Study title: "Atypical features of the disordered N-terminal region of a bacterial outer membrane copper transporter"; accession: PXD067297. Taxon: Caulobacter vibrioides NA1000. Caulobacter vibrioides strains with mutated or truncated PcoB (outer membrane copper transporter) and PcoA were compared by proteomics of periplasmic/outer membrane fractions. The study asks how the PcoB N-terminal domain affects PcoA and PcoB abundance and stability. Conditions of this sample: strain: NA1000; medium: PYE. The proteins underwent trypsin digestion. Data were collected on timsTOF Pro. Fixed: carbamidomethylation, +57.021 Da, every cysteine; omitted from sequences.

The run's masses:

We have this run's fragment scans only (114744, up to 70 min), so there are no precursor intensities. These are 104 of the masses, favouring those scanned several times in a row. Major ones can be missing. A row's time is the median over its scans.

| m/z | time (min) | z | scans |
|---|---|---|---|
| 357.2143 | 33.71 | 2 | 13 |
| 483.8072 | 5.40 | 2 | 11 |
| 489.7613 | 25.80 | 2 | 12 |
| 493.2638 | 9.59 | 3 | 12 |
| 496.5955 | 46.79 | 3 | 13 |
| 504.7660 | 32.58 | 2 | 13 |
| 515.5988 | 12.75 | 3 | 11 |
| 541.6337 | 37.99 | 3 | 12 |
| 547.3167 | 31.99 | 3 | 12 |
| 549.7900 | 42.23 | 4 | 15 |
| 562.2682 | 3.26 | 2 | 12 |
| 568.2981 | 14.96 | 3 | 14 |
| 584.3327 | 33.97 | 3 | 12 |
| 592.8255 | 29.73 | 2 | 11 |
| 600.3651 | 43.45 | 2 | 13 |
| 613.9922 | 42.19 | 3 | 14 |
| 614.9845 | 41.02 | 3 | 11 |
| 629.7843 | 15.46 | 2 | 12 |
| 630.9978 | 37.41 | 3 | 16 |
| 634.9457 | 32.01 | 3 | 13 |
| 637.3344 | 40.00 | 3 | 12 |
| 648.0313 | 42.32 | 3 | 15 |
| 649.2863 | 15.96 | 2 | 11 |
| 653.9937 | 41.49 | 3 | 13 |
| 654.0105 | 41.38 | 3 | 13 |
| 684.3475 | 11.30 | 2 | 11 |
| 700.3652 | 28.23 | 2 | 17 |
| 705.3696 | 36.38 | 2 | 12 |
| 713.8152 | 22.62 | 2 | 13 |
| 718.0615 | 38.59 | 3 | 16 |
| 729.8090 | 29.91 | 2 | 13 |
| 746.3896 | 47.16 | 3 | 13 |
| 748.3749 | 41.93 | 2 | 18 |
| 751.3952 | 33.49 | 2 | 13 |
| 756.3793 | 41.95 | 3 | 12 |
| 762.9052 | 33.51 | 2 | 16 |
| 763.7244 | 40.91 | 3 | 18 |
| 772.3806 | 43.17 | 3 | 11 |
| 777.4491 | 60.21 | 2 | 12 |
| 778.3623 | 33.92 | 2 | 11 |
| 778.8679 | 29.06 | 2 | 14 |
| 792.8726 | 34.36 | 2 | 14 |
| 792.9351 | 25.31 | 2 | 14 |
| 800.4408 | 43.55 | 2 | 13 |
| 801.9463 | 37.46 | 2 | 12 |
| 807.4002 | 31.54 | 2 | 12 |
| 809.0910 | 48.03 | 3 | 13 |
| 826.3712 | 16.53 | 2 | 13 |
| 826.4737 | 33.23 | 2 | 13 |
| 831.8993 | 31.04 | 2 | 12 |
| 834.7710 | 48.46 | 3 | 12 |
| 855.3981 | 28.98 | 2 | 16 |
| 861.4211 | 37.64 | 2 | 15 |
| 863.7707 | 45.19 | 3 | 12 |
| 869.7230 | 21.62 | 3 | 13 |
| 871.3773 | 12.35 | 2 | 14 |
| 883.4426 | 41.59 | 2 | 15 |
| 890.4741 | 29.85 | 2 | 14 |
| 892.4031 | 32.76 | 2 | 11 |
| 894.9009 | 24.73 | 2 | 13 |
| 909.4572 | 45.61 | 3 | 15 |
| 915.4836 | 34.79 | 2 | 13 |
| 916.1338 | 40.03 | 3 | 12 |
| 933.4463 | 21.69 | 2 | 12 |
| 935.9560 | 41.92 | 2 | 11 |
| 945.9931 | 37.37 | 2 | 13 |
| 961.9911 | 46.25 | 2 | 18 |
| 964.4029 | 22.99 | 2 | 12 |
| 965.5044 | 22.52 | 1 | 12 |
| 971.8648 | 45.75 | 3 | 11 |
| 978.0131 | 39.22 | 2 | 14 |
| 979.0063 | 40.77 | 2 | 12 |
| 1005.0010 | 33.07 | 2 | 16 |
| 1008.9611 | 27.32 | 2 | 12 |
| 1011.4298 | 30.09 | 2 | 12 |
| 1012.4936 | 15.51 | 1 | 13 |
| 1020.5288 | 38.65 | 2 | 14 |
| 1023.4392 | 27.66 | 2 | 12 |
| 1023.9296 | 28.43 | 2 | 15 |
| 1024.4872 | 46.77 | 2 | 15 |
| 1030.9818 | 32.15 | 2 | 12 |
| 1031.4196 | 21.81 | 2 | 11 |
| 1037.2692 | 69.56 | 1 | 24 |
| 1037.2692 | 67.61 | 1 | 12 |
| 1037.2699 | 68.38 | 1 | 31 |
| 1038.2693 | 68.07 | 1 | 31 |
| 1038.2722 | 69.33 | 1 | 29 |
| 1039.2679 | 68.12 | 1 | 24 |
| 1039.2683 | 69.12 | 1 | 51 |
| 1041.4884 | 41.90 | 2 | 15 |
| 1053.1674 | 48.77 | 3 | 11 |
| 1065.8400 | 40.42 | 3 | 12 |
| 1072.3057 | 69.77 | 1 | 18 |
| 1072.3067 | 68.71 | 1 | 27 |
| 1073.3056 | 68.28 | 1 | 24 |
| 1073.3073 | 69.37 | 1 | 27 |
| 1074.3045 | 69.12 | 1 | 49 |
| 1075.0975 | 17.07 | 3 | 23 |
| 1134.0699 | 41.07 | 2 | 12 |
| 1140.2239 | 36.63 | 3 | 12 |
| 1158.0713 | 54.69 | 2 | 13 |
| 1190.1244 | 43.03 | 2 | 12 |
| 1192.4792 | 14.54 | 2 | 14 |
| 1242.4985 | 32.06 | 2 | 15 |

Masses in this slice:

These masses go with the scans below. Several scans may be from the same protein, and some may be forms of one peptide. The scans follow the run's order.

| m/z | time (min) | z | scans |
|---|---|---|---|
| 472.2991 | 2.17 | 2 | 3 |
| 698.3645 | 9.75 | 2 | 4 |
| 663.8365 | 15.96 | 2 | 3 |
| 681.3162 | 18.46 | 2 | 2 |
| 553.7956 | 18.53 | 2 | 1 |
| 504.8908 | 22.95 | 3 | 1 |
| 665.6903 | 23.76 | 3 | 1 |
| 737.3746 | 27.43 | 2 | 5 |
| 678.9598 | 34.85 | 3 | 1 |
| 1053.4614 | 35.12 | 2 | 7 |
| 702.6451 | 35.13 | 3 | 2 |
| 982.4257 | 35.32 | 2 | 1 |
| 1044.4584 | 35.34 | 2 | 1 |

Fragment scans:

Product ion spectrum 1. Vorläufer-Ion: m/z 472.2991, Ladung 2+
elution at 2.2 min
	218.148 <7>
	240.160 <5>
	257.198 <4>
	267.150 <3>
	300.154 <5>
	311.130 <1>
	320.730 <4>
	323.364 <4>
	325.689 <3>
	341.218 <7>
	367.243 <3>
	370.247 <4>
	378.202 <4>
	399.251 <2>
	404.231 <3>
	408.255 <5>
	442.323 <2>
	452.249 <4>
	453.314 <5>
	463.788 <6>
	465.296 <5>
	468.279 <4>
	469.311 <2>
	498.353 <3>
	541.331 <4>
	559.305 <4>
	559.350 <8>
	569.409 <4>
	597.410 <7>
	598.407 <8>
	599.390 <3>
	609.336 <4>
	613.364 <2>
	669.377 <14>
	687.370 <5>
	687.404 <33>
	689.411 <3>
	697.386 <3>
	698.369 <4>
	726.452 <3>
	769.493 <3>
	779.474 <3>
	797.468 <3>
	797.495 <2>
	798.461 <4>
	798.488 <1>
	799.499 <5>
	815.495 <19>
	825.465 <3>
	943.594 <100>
Best match: KKQLVEAK
Confidence: high
Next best: none in contention
Source protein: Chaperone protein DnaK (dnaK, P20442)
Fragment ions: 218.148 [y2] | 559.350 [y5] | 687.404 [y6] | 815.495 [y7] | 408.255 [y7(2+)] | 257.198 [b2] | 597.410 [b5] | 726.452 [b6] | 797.495 [b7] | 399.251 [b7(2+)] | 541.331 [y5-H2O] | 798.461 [y7-NH3] | 367.243 [b3-H2O] | 779.474 [b7-H2O] | 769.493 [a7] | 463.788 [precursor-NH3(2+)] | 943.594 [precursor] | 300.154 [int(VEA)] | 341.218 [int(QLV)] | 370.247 [int(KQL)] | 469.311 [int(KQLV)]

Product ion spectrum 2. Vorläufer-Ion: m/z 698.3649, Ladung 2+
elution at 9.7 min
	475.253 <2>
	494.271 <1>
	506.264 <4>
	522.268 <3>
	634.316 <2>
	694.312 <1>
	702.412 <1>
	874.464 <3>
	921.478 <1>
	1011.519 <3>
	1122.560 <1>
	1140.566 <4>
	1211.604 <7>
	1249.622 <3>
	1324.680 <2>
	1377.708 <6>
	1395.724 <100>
Best match: ALAEHGDKVGAAEK
Confidence: high
Next best: none in contention
Source protein: Chaperone protein DnaK (dnaK, P20442)
Fragment ions: 475.253 [y5] | 702.412 [y7] | 874.464 [y9] | 1011.519 [y10] | 506.264 [y10(2+)] | 1140.566 [y11] | 1211.604 [y12] | 1324.680 [y13] | 522.268 [b5] | 694.312 [b7] | 921.478 [b9] | 1249.622 [b13] | 1122.560 [y11-H2O] | 494.271 [a5] | 1395.724 [precursor]

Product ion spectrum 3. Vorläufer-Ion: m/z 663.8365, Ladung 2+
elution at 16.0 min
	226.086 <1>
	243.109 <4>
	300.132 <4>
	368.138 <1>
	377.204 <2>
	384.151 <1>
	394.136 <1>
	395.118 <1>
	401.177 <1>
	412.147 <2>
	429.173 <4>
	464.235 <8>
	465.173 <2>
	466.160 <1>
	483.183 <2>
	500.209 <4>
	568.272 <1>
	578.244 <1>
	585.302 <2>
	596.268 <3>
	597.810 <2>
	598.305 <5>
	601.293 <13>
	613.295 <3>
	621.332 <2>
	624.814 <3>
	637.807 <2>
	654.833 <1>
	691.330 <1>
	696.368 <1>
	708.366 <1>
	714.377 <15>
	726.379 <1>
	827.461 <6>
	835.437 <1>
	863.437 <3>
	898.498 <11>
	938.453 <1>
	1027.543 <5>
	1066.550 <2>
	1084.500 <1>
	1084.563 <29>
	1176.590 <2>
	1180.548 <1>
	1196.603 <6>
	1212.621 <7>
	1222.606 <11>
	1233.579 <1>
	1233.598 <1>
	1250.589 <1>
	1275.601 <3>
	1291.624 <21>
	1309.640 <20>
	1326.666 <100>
Best match: NQGEAILHSTEK
Confidence: high
Next best: none in contention
Source protein: Chaperone protein DnaK (dnaK, P20442)
Fragment ions: 377.204 [y3] | 464.235 [y4] | 601.293 [y5] | 714.377 [y6] | 827.461 [y7] | 898.498 [y8] | 1027.543 [y9] | 1084.563 [y10] | 1212.621 [y11] | 243.109 [b2] | 300.132 [b3] | 429.173 [b4] | 500.209 [b5] | 613.295 [b6] | 726.379 [b7] | 863.437 [b8] | 1180.548 [b11] | 696.368 [y6-H2O] | 1066.550 [y10-H2O] | 597.810 [y11-H2O(2+)] | 598.305 [y11-NH3(2+)] | 412.147 [b4-NH3] | 483.183 [b5-NH3] | 596.268 [b6-NH3] | 708.366 [b7-H2O] | 401.177 [a4] | 585.302 [a6] | 835.437 [a8] | 654.833 [precursor-H2O(2+)] | 1326.666 [precursor]

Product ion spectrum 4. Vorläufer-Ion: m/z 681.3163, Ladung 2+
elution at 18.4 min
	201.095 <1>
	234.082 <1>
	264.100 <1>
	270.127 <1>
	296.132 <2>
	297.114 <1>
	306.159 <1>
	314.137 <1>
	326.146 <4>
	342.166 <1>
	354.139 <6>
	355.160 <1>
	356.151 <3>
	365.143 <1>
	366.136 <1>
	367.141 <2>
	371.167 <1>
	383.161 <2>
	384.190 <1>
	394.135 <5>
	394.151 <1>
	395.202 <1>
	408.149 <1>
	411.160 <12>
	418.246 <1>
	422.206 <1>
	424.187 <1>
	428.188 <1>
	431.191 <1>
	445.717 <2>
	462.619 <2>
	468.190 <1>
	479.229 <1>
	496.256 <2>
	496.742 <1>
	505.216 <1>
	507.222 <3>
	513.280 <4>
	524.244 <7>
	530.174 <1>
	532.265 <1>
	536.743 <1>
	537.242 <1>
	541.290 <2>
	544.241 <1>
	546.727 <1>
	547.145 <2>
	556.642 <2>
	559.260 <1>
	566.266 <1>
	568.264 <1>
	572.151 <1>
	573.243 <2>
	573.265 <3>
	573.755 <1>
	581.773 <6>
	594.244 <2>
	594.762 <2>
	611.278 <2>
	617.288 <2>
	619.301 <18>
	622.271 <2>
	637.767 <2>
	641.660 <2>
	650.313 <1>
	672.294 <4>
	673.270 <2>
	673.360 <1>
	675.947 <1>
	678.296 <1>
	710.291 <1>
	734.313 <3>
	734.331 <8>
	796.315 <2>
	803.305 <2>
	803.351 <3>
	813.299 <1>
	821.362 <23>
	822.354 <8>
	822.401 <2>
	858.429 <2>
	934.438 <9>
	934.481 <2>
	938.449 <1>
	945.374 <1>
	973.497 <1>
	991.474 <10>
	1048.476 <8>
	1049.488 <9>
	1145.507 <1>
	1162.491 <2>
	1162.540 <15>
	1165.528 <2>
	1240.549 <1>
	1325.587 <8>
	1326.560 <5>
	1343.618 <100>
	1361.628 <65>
Best match: QANGGLSDSDIER
Confidence: high
Next best: none in contention
Source protein: Chaperone protein DnaK (dnaK, P20442)
Fragment ions: 532.265 [y4] | 619.301 [y5] | 734.331 [y6] | 821.362 [y7] | 934.438 [y8] | 991.474 [y9] | 1048.476 [y10] | 1162.540 [y11] | 581.773 [y11(2+)] | 617.288 [y12(2+)] | 371.167 [b4] | 428.188 [b5] | 945.374 [b10] | 803.351 [y7-H2O] | 1145.507 [y11-NH3] | 573.265 [y11-NH3(2+)] | 296.132 [b3-H2O] | 297.114 [b3-NH3] | 354.139 [b4-NH3] | 411.160 [b5-NH3] | 524.244 [b6-NH3] | 611.278 [b7-NH3] | 1361.628 [precursor] | 1049.488 [y10 iso1]

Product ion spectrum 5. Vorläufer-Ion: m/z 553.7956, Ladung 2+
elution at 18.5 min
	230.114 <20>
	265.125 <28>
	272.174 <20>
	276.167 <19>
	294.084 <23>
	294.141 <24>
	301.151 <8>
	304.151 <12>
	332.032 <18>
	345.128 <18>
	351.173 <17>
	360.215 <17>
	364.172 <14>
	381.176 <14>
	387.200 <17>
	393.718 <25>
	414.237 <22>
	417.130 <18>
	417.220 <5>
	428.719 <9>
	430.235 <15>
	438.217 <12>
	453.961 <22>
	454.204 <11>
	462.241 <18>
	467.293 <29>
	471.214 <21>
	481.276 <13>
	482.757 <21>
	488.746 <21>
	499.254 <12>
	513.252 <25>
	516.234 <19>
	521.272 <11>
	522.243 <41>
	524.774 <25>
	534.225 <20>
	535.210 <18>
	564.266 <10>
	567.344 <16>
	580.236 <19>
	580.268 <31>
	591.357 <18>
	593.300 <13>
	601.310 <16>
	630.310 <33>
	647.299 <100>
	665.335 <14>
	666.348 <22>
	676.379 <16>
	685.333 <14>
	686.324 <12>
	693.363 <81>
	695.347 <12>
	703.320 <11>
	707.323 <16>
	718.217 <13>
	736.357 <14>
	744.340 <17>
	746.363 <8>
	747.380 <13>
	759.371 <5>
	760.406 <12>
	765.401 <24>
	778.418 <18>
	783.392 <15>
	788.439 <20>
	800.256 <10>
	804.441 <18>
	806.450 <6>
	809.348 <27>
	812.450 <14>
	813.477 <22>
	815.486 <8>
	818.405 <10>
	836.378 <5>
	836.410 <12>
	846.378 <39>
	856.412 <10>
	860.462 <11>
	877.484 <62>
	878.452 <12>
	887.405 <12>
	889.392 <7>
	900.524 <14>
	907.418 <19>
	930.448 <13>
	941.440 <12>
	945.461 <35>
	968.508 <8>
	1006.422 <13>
Best match: TQALIQASM(+15.99)K
Confidence: high
Next best: none in contention
Source protein: Chaperone protein DnaK (dnaK, P20442)
Fragment ions: 381.176 [y3] | 580.268 [y5] | 693.363 [y6] | 806.450 [y7] | 877.484 [y8] | 230.114 [b2] | 301.151 [b3] | 414.237 [b4] | 788.439 [y7-H2O] | 860.462 [y8-NH3] | 430.235 [y8-H2O(2+)]

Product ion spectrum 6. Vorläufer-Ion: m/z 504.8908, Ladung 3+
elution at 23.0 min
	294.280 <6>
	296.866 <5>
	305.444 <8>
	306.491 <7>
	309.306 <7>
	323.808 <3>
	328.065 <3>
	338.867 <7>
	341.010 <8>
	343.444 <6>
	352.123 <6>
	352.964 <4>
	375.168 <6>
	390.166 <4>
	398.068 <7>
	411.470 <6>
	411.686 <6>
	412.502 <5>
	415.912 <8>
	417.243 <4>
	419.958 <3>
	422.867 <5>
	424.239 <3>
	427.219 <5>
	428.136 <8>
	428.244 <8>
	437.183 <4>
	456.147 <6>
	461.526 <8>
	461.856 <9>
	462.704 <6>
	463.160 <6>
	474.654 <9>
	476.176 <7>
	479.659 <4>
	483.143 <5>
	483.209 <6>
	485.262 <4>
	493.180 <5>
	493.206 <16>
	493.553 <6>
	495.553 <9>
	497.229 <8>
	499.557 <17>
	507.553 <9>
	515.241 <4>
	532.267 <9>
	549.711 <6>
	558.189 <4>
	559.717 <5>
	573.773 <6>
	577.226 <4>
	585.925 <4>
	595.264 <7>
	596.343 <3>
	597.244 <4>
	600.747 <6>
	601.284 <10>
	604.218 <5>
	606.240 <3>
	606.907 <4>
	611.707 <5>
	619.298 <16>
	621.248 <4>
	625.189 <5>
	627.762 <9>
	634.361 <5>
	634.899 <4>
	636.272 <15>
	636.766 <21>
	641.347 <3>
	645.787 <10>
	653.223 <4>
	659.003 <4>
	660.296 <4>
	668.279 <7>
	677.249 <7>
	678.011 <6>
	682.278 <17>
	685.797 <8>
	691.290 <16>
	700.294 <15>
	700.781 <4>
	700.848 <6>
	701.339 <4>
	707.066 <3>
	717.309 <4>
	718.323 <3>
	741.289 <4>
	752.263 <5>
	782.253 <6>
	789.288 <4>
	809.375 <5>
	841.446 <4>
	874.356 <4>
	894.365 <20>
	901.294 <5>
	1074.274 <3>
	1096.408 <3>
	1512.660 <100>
Best match: unidentified

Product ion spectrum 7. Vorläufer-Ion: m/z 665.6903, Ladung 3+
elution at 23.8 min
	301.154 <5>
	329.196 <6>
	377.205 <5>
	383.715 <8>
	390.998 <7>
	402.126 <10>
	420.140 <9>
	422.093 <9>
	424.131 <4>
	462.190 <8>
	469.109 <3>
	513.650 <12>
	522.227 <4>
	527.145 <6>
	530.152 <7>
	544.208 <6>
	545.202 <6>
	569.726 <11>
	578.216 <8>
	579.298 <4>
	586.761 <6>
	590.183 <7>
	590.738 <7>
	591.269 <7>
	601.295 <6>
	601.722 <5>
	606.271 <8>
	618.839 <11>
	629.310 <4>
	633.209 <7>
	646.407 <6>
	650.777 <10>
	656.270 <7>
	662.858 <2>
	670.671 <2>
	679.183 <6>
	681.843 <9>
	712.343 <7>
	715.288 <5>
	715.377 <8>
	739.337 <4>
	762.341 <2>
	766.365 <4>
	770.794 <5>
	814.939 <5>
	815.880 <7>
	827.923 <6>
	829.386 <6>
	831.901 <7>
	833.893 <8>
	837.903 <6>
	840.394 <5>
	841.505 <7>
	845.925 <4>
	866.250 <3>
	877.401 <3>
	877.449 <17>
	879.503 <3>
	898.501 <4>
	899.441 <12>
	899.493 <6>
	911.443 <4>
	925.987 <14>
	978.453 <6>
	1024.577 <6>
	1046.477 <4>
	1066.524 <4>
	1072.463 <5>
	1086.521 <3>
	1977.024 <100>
Against scan 3, the neutral mass is about 668.39 Da heavier. The peaks in common include scan 3's y3, y5 and y8.
Best match: QLVEAKNQGEAILHSTEK
Confidence: fairly high
Next best: none in contention
Source protein: Chaperone protein DnaK (dnaK, P20442)
Fragment ions: 377.205 [y3] | 601.295 [y5] | 301.154 [y5(2+)] | 898.501 [y8] | 827.923 [y15(2+)] | 877.449 [y16(2+)] | 383.715 [b7-NH3(2+)]

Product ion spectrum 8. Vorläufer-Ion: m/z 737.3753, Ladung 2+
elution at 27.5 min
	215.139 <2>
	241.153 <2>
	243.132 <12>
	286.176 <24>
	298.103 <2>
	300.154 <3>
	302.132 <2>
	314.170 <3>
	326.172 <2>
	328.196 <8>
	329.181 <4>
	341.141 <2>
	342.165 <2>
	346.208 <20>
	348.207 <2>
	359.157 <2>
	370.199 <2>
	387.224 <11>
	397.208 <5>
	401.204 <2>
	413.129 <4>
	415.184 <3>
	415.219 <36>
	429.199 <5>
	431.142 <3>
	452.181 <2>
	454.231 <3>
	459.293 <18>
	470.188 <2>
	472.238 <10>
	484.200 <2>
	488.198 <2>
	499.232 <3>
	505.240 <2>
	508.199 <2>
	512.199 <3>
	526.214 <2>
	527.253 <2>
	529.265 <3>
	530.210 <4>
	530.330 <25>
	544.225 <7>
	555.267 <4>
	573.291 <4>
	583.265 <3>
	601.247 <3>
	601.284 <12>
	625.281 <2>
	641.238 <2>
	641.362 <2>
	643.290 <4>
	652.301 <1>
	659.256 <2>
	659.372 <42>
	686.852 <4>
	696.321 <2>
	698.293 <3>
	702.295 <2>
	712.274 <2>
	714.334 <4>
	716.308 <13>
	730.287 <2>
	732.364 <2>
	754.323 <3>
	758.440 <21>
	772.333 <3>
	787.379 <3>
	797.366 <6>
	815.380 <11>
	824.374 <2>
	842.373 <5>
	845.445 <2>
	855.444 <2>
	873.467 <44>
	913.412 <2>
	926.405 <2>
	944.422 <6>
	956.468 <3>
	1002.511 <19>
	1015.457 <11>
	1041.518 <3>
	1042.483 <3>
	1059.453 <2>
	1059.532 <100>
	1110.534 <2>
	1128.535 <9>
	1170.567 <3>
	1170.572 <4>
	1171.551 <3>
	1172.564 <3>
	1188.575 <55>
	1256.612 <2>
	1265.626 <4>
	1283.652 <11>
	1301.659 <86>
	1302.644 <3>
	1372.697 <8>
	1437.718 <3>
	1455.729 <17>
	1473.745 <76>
Best match: TALEGEDVEAIQAK
Confidence: high
Next best: none in contention
Source protein: Chaperone protein DnaK (dnaK, P20442)
Fragment ions: 346.208 [y3] | 459.293 [y4] | 530.330 [y5] | 659.372 [y6] | 758.440 [y7] | 873.467 [y8] | 1002.511 [y9] | 1059.532 [y10] | 1188.575 [y11] | 1301.659 [y12] | 1372.697 [y13] | 686.852 [y13(2+)] | 286.176 [b3] | 415.219 [b4] | 472.238 [b5] | 601.284 [b6] | 716.308 [b7] | 815.380 [b8] | 944.422 [b9] | 1015.457 [b10] | 1128.535 [b11] | 1256.612 [b12] | 328.196 [y3-H2O] | 329.181 [y3-NH3] | 641.362 [y6-H2O] | 1041.518 [y10-H2O] | 1170.567 [y11-H2O] | 1171.551 [y11-NH3] | 1283.652 [y12-H2O] | 397.208 [b4-H2O] | 454.231 [b5-H2O] | 698.293 [b7-H2O] | 797.366 [b8-H2O] | 926.405 [b9-H2O] | 1110.534 [b11-H2O] | 387.224 [a4] | 573.291 [a6] | 787.379 [a8] | 1473.745 [precursor] | 215.139 [int(LE-CO)] | 243.132 [int(LE)] | 300.154 [int(LEG)] | 314.170 [int(ALE)] | 415.184 [int(DVEA)] | 429.199 [int(LEGE)] | 431.142 [int(EGED)] | 1172.564 [y11-NH3 iso1]

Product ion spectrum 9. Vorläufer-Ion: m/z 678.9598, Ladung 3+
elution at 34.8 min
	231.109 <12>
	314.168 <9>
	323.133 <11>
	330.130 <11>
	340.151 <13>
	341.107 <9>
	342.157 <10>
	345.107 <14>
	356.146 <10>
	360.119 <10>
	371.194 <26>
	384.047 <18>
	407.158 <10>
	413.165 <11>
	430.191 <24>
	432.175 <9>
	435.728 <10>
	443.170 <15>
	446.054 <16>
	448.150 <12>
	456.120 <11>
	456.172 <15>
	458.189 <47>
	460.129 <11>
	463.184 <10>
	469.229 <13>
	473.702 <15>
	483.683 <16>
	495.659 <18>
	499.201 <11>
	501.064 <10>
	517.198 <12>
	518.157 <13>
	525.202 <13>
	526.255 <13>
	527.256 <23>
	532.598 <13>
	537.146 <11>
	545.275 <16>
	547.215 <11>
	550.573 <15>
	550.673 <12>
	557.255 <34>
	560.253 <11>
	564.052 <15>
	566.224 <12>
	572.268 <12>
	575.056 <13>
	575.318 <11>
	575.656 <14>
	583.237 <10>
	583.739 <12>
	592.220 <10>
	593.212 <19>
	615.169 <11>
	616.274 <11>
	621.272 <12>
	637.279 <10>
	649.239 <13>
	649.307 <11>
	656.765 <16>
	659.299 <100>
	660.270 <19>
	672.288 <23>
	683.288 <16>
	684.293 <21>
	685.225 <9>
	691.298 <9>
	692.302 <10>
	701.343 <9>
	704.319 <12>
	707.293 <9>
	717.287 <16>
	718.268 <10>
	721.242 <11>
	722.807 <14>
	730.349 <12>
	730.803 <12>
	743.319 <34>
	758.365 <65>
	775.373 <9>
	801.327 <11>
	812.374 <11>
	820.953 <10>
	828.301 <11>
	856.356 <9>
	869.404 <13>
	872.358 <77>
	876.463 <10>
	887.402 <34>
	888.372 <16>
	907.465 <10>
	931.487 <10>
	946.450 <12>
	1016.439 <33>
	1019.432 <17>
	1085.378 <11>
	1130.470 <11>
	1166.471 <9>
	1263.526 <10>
Best match: ADDGVVDAEFEEVDDNKPA
Confidence: high
Next best: none in contention
Source protein: Chaperone protein DnaK (dnaK, P20442)
Fragment ions: 659.299 [y6] | 758.365 [y7] | 887.402 [y8] | 1016.439 [y9] | 458.189 [b5] | 557.255 [b6] | 672.288 [b7] | 743.319 [b8] | 872.358 [b9] | 1019.432 [b10] | 526.255 [y5-H2O] | 527.256 [y5-NH3] | 869.404 [y8-H2O] | 730.803 [y13-H2O(2+)] | 341.107 [b4-H2O] | 1130.470 [b11-H2O] | 430.191 [a5] | 314.168 [int(VVD)] | 330.130 [int(VDD)] | 371.194 [int(DGVV)] | 463.184 [int(DAEF)]

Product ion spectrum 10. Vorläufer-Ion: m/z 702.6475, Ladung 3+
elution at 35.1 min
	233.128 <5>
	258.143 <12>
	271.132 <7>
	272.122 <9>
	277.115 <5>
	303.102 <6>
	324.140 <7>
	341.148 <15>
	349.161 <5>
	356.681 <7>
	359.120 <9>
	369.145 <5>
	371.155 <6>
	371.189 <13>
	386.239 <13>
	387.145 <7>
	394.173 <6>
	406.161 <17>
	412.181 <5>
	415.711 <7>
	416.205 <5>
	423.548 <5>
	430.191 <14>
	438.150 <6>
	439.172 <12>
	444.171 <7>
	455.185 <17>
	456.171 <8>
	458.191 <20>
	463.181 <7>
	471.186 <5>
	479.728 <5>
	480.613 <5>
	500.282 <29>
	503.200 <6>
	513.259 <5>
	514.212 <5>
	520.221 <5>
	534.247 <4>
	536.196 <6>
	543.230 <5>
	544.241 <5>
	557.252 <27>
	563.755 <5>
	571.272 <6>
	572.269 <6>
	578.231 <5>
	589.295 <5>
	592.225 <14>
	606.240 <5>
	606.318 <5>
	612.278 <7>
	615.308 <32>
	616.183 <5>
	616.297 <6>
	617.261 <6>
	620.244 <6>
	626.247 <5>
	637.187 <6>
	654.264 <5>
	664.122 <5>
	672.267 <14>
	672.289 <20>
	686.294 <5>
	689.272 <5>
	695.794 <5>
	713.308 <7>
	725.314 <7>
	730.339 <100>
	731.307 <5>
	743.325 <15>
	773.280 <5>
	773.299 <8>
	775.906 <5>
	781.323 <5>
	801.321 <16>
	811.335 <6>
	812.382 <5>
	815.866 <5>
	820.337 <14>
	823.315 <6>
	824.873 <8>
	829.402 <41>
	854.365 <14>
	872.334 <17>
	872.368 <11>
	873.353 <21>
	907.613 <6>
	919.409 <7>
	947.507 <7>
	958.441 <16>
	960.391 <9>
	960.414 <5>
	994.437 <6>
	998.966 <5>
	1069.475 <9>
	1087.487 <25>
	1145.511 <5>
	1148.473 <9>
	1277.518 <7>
Relative to scan 9, the neutral mass is about 71.06 Da heavier. The peaks in common include scan 9's b5, b6, b7, b8 and b9. Shifted by that mass: scan 9's y9 to 1087.487 (y10 here).
Best match: ADDGVVDAEFEEVDDNKPAA
Confidence: fairly high
Next best: none in contention
Source protein: Chaperone protein DnaK (dnaK, P20442)
Fragment ions: 258.143 [y3] | 386.239 [y4] | 500.282 [y5] | 615.308 [y6] | 730.339 [y7] | 829.402 [y8] | 958.441 [y9] | 479.728 [y9(2+)] | 1087.487 [y10] | 544.241 [y10(2+)] | 824.873 [y15(2+)] | 960.414 [y18(2+)] | 359.120 [b4] | 458.191 [b5] | 557.252 [b6] | 672.289 [b7] | 743.325 [b8] | 872.368 [b9] | 1148.473 [b11] | 1277.518 [b12] | 713.308 [y7-NH3] | 812.382 [y8-NH3] | 1069.475 [y10-H2O] | 815.866 [y15-H2O(2+)] | 654.264 [b7-H2O] | 725.314 [b8-H2O] | 854.365 [b9-H2O] | 430.191 [a5] | 272.122 [int(DGV)] | 406.161 [int(EFE)] | 444.171 [int(VDDN)] | 463.181 [int(DAEF)]

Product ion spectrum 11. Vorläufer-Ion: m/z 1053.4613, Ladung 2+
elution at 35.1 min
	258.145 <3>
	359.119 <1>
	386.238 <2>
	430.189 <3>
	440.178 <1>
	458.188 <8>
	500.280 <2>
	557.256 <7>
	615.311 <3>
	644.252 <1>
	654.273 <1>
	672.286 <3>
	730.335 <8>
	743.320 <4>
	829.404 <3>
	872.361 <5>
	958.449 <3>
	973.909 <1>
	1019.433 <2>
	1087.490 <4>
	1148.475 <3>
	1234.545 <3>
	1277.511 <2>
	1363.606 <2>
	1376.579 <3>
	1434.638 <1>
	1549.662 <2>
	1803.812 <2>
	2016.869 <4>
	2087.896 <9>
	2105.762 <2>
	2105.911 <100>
The same neutral mass as scan 10, in a different charge state and at about the same time. Shared peaks include scan 10's y3, y4, y5, y6, y7, y8, y9 and y10.
Best match: ADDGVVDAEFEEVDDNKPAA
Confidence: high
Next best: none in contention
Source protein: Chaperone protein DnaK (dnaK, P20442)
Fragment ions: 258.145 [y3] | 386.238 [y4] | 500.280 [y5] | 615.311 [y6] | 730.335 [y7] | 829.404 [y8] | 958.449 [y9] | 1087.490 [y10] | 1234.545 [y11] | 1363.606 [y12] | 1434.638 [y13] | 1549.662 [y14] | 359.119 [b4] | 458.188 [b5] | 557.256 [b6] | 672.286 [b7] | 743.320 [b8] | 872.361 [b9] | 1019.433 [b10] | 1148.475 [b11] | 1277.511 [b12] | 1376.579 [b13] | 2016.869 [b19] | 440.178 [b5-H2O] | 654.273 [b7-H2O] | 2105.911 [precursor]

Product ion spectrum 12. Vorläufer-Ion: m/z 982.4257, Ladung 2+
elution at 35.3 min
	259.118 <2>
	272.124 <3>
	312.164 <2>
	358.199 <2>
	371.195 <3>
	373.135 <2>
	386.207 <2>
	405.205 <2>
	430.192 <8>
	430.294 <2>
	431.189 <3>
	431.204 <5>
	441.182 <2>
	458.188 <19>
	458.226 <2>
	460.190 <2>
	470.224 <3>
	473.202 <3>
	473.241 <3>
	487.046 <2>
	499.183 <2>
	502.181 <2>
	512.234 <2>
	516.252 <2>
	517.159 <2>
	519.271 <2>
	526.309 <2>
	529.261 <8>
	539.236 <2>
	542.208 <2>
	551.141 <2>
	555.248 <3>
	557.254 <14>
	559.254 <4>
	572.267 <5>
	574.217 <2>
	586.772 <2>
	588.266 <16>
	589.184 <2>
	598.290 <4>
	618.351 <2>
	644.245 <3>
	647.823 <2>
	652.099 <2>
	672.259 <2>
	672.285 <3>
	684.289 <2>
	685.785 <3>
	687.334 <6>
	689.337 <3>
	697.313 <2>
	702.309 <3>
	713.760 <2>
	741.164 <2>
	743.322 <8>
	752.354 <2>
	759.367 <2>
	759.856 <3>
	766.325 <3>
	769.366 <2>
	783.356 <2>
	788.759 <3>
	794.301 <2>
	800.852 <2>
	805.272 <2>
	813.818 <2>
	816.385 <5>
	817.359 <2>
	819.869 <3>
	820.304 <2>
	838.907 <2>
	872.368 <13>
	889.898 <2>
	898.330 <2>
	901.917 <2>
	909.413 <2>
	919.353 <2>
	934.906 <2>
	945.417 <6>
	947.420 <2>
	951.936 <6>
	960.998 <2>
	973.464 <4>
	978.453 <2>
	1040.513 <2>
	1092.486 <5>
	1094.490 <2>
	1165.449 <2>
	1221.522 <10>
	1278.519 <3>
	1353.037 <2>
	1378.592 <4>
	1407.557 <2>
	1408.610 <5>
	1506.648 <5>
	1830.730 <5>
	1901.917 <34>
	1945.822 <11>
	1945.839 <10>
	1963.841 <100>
Compared with scan 9, this peptide measures about 71.02 Da lighter. Shared peaks include scan 9's b5, b6, b7, b8 and b9. Shifted by that mass: scan 9's y6 to 588.266 (y5 here), y7 to 687.334 (y6 here), y8 to 816.385 (y7 here), y9 to 945.417 (y8 here).
Best match: ADDGVVDAEFEEVDDNKP
Confidence: high
Next best: none in contention
Source protein: Chaperone protein DnaK (dnaK, P20442)
Fragment ions: 473.241 [y4] | 588.266 [y5] | 687.334 [y6] | 816.385 [y7] | 945.417 [y8] | 1092.486 [y9] | 1221.522 [y10] | 1506.648 [y13] | 458.188 [b5] | 557.254 [b6] | 672.285 [b7] | 743.322 [b8] | 872.368 [b9] | 539.236 [b6-H2O] | 430.192 [a5] | 529.261 [a6] | 1963.841 [precursor] | 272.124 [int(DGV)] | 371.195 [int(DGVV)] | 473.202 [int(DDNK)]

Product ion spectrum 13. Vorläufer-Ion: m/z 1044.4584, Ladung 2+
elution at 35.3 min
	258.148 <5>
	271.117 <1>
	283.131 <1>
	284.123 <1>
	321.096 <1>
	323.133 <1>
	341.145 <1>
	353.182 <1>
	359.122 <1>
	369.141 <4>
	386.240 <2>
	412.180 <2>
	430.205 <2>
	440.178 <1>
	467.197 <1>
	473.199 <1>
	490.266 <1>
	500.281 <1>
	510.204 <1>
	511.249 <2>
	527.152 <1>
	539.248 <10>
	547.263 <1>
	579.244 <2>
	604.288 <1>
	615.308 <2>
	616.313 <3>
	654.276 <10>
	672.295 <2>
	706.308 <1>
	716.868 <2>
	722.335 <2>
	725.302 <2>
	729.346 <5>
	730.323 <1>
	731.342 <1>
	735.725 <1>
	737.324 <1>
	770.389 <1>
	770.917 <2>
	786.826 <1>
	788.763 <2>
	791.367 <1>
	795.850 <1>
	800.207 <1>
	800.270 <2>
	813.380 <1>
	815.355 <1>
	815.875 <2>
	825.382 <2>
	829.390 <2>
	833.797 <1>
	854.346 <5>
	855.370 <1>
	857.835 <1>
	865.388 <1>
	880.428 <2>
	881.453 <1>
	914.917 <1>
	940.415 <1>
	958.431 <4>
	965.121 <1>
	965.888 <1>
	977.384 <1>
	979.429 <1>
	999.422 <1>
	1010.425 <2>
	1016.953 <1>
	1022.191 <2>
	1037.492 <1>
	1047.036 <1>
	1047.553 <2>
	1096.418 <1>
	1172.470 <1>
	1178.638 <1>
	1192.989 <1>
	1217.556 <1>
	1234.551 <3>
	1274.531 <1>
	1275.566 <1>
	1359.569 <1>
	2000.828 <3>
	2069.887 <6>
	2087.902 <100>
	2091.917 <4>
Best match: unknown

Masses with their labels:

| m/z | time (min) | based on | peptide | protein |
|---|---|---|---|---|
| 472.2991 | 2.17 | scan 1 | KKQLVEAK | dnaK |
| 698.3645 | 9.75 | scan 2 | ALAEHGDKVGAAEK | dnaK |
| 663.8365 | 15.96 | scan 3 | NQGEAILHSTEK | dnaK |
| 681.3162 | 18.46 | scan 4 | QANGGLSDSDIER | dnaK |
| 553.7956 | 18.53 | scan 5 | TQALIQASM(+15.99)K | dnaK |
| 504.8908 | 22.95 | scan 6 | no label | - |
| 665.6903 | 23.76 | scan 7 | QLVEAKNQGEAILHSTEK | dnaK |
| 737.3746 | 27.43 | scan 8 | TALEGEDVEAIQAK | dnaK |
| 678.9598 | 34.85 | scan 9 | ADDGVVDAEFEEVDDNKPA | dnaK |
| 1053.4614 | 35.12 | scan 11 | ADDGVVDAEFEEVDDNKPAA | dnaK |
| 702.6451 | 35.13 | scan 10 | ADDGVVDAEFEEVDDNKPAA | dnaK |
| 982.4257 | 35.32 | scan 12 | ADDGVVDAEFEEVDDNKP | dnaK |
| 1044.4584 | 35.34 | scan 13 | no label | - |

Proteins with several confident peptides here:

- Scans 1, 2, 3, 4, 5, 7, 8, 9, 10, 11 and 12: 10 peptides of Chaperone protein DnaK (dnaK, P20442). These scans cover residues 497-509, 524-557, 569-592 and 612-631 of its 631 residues.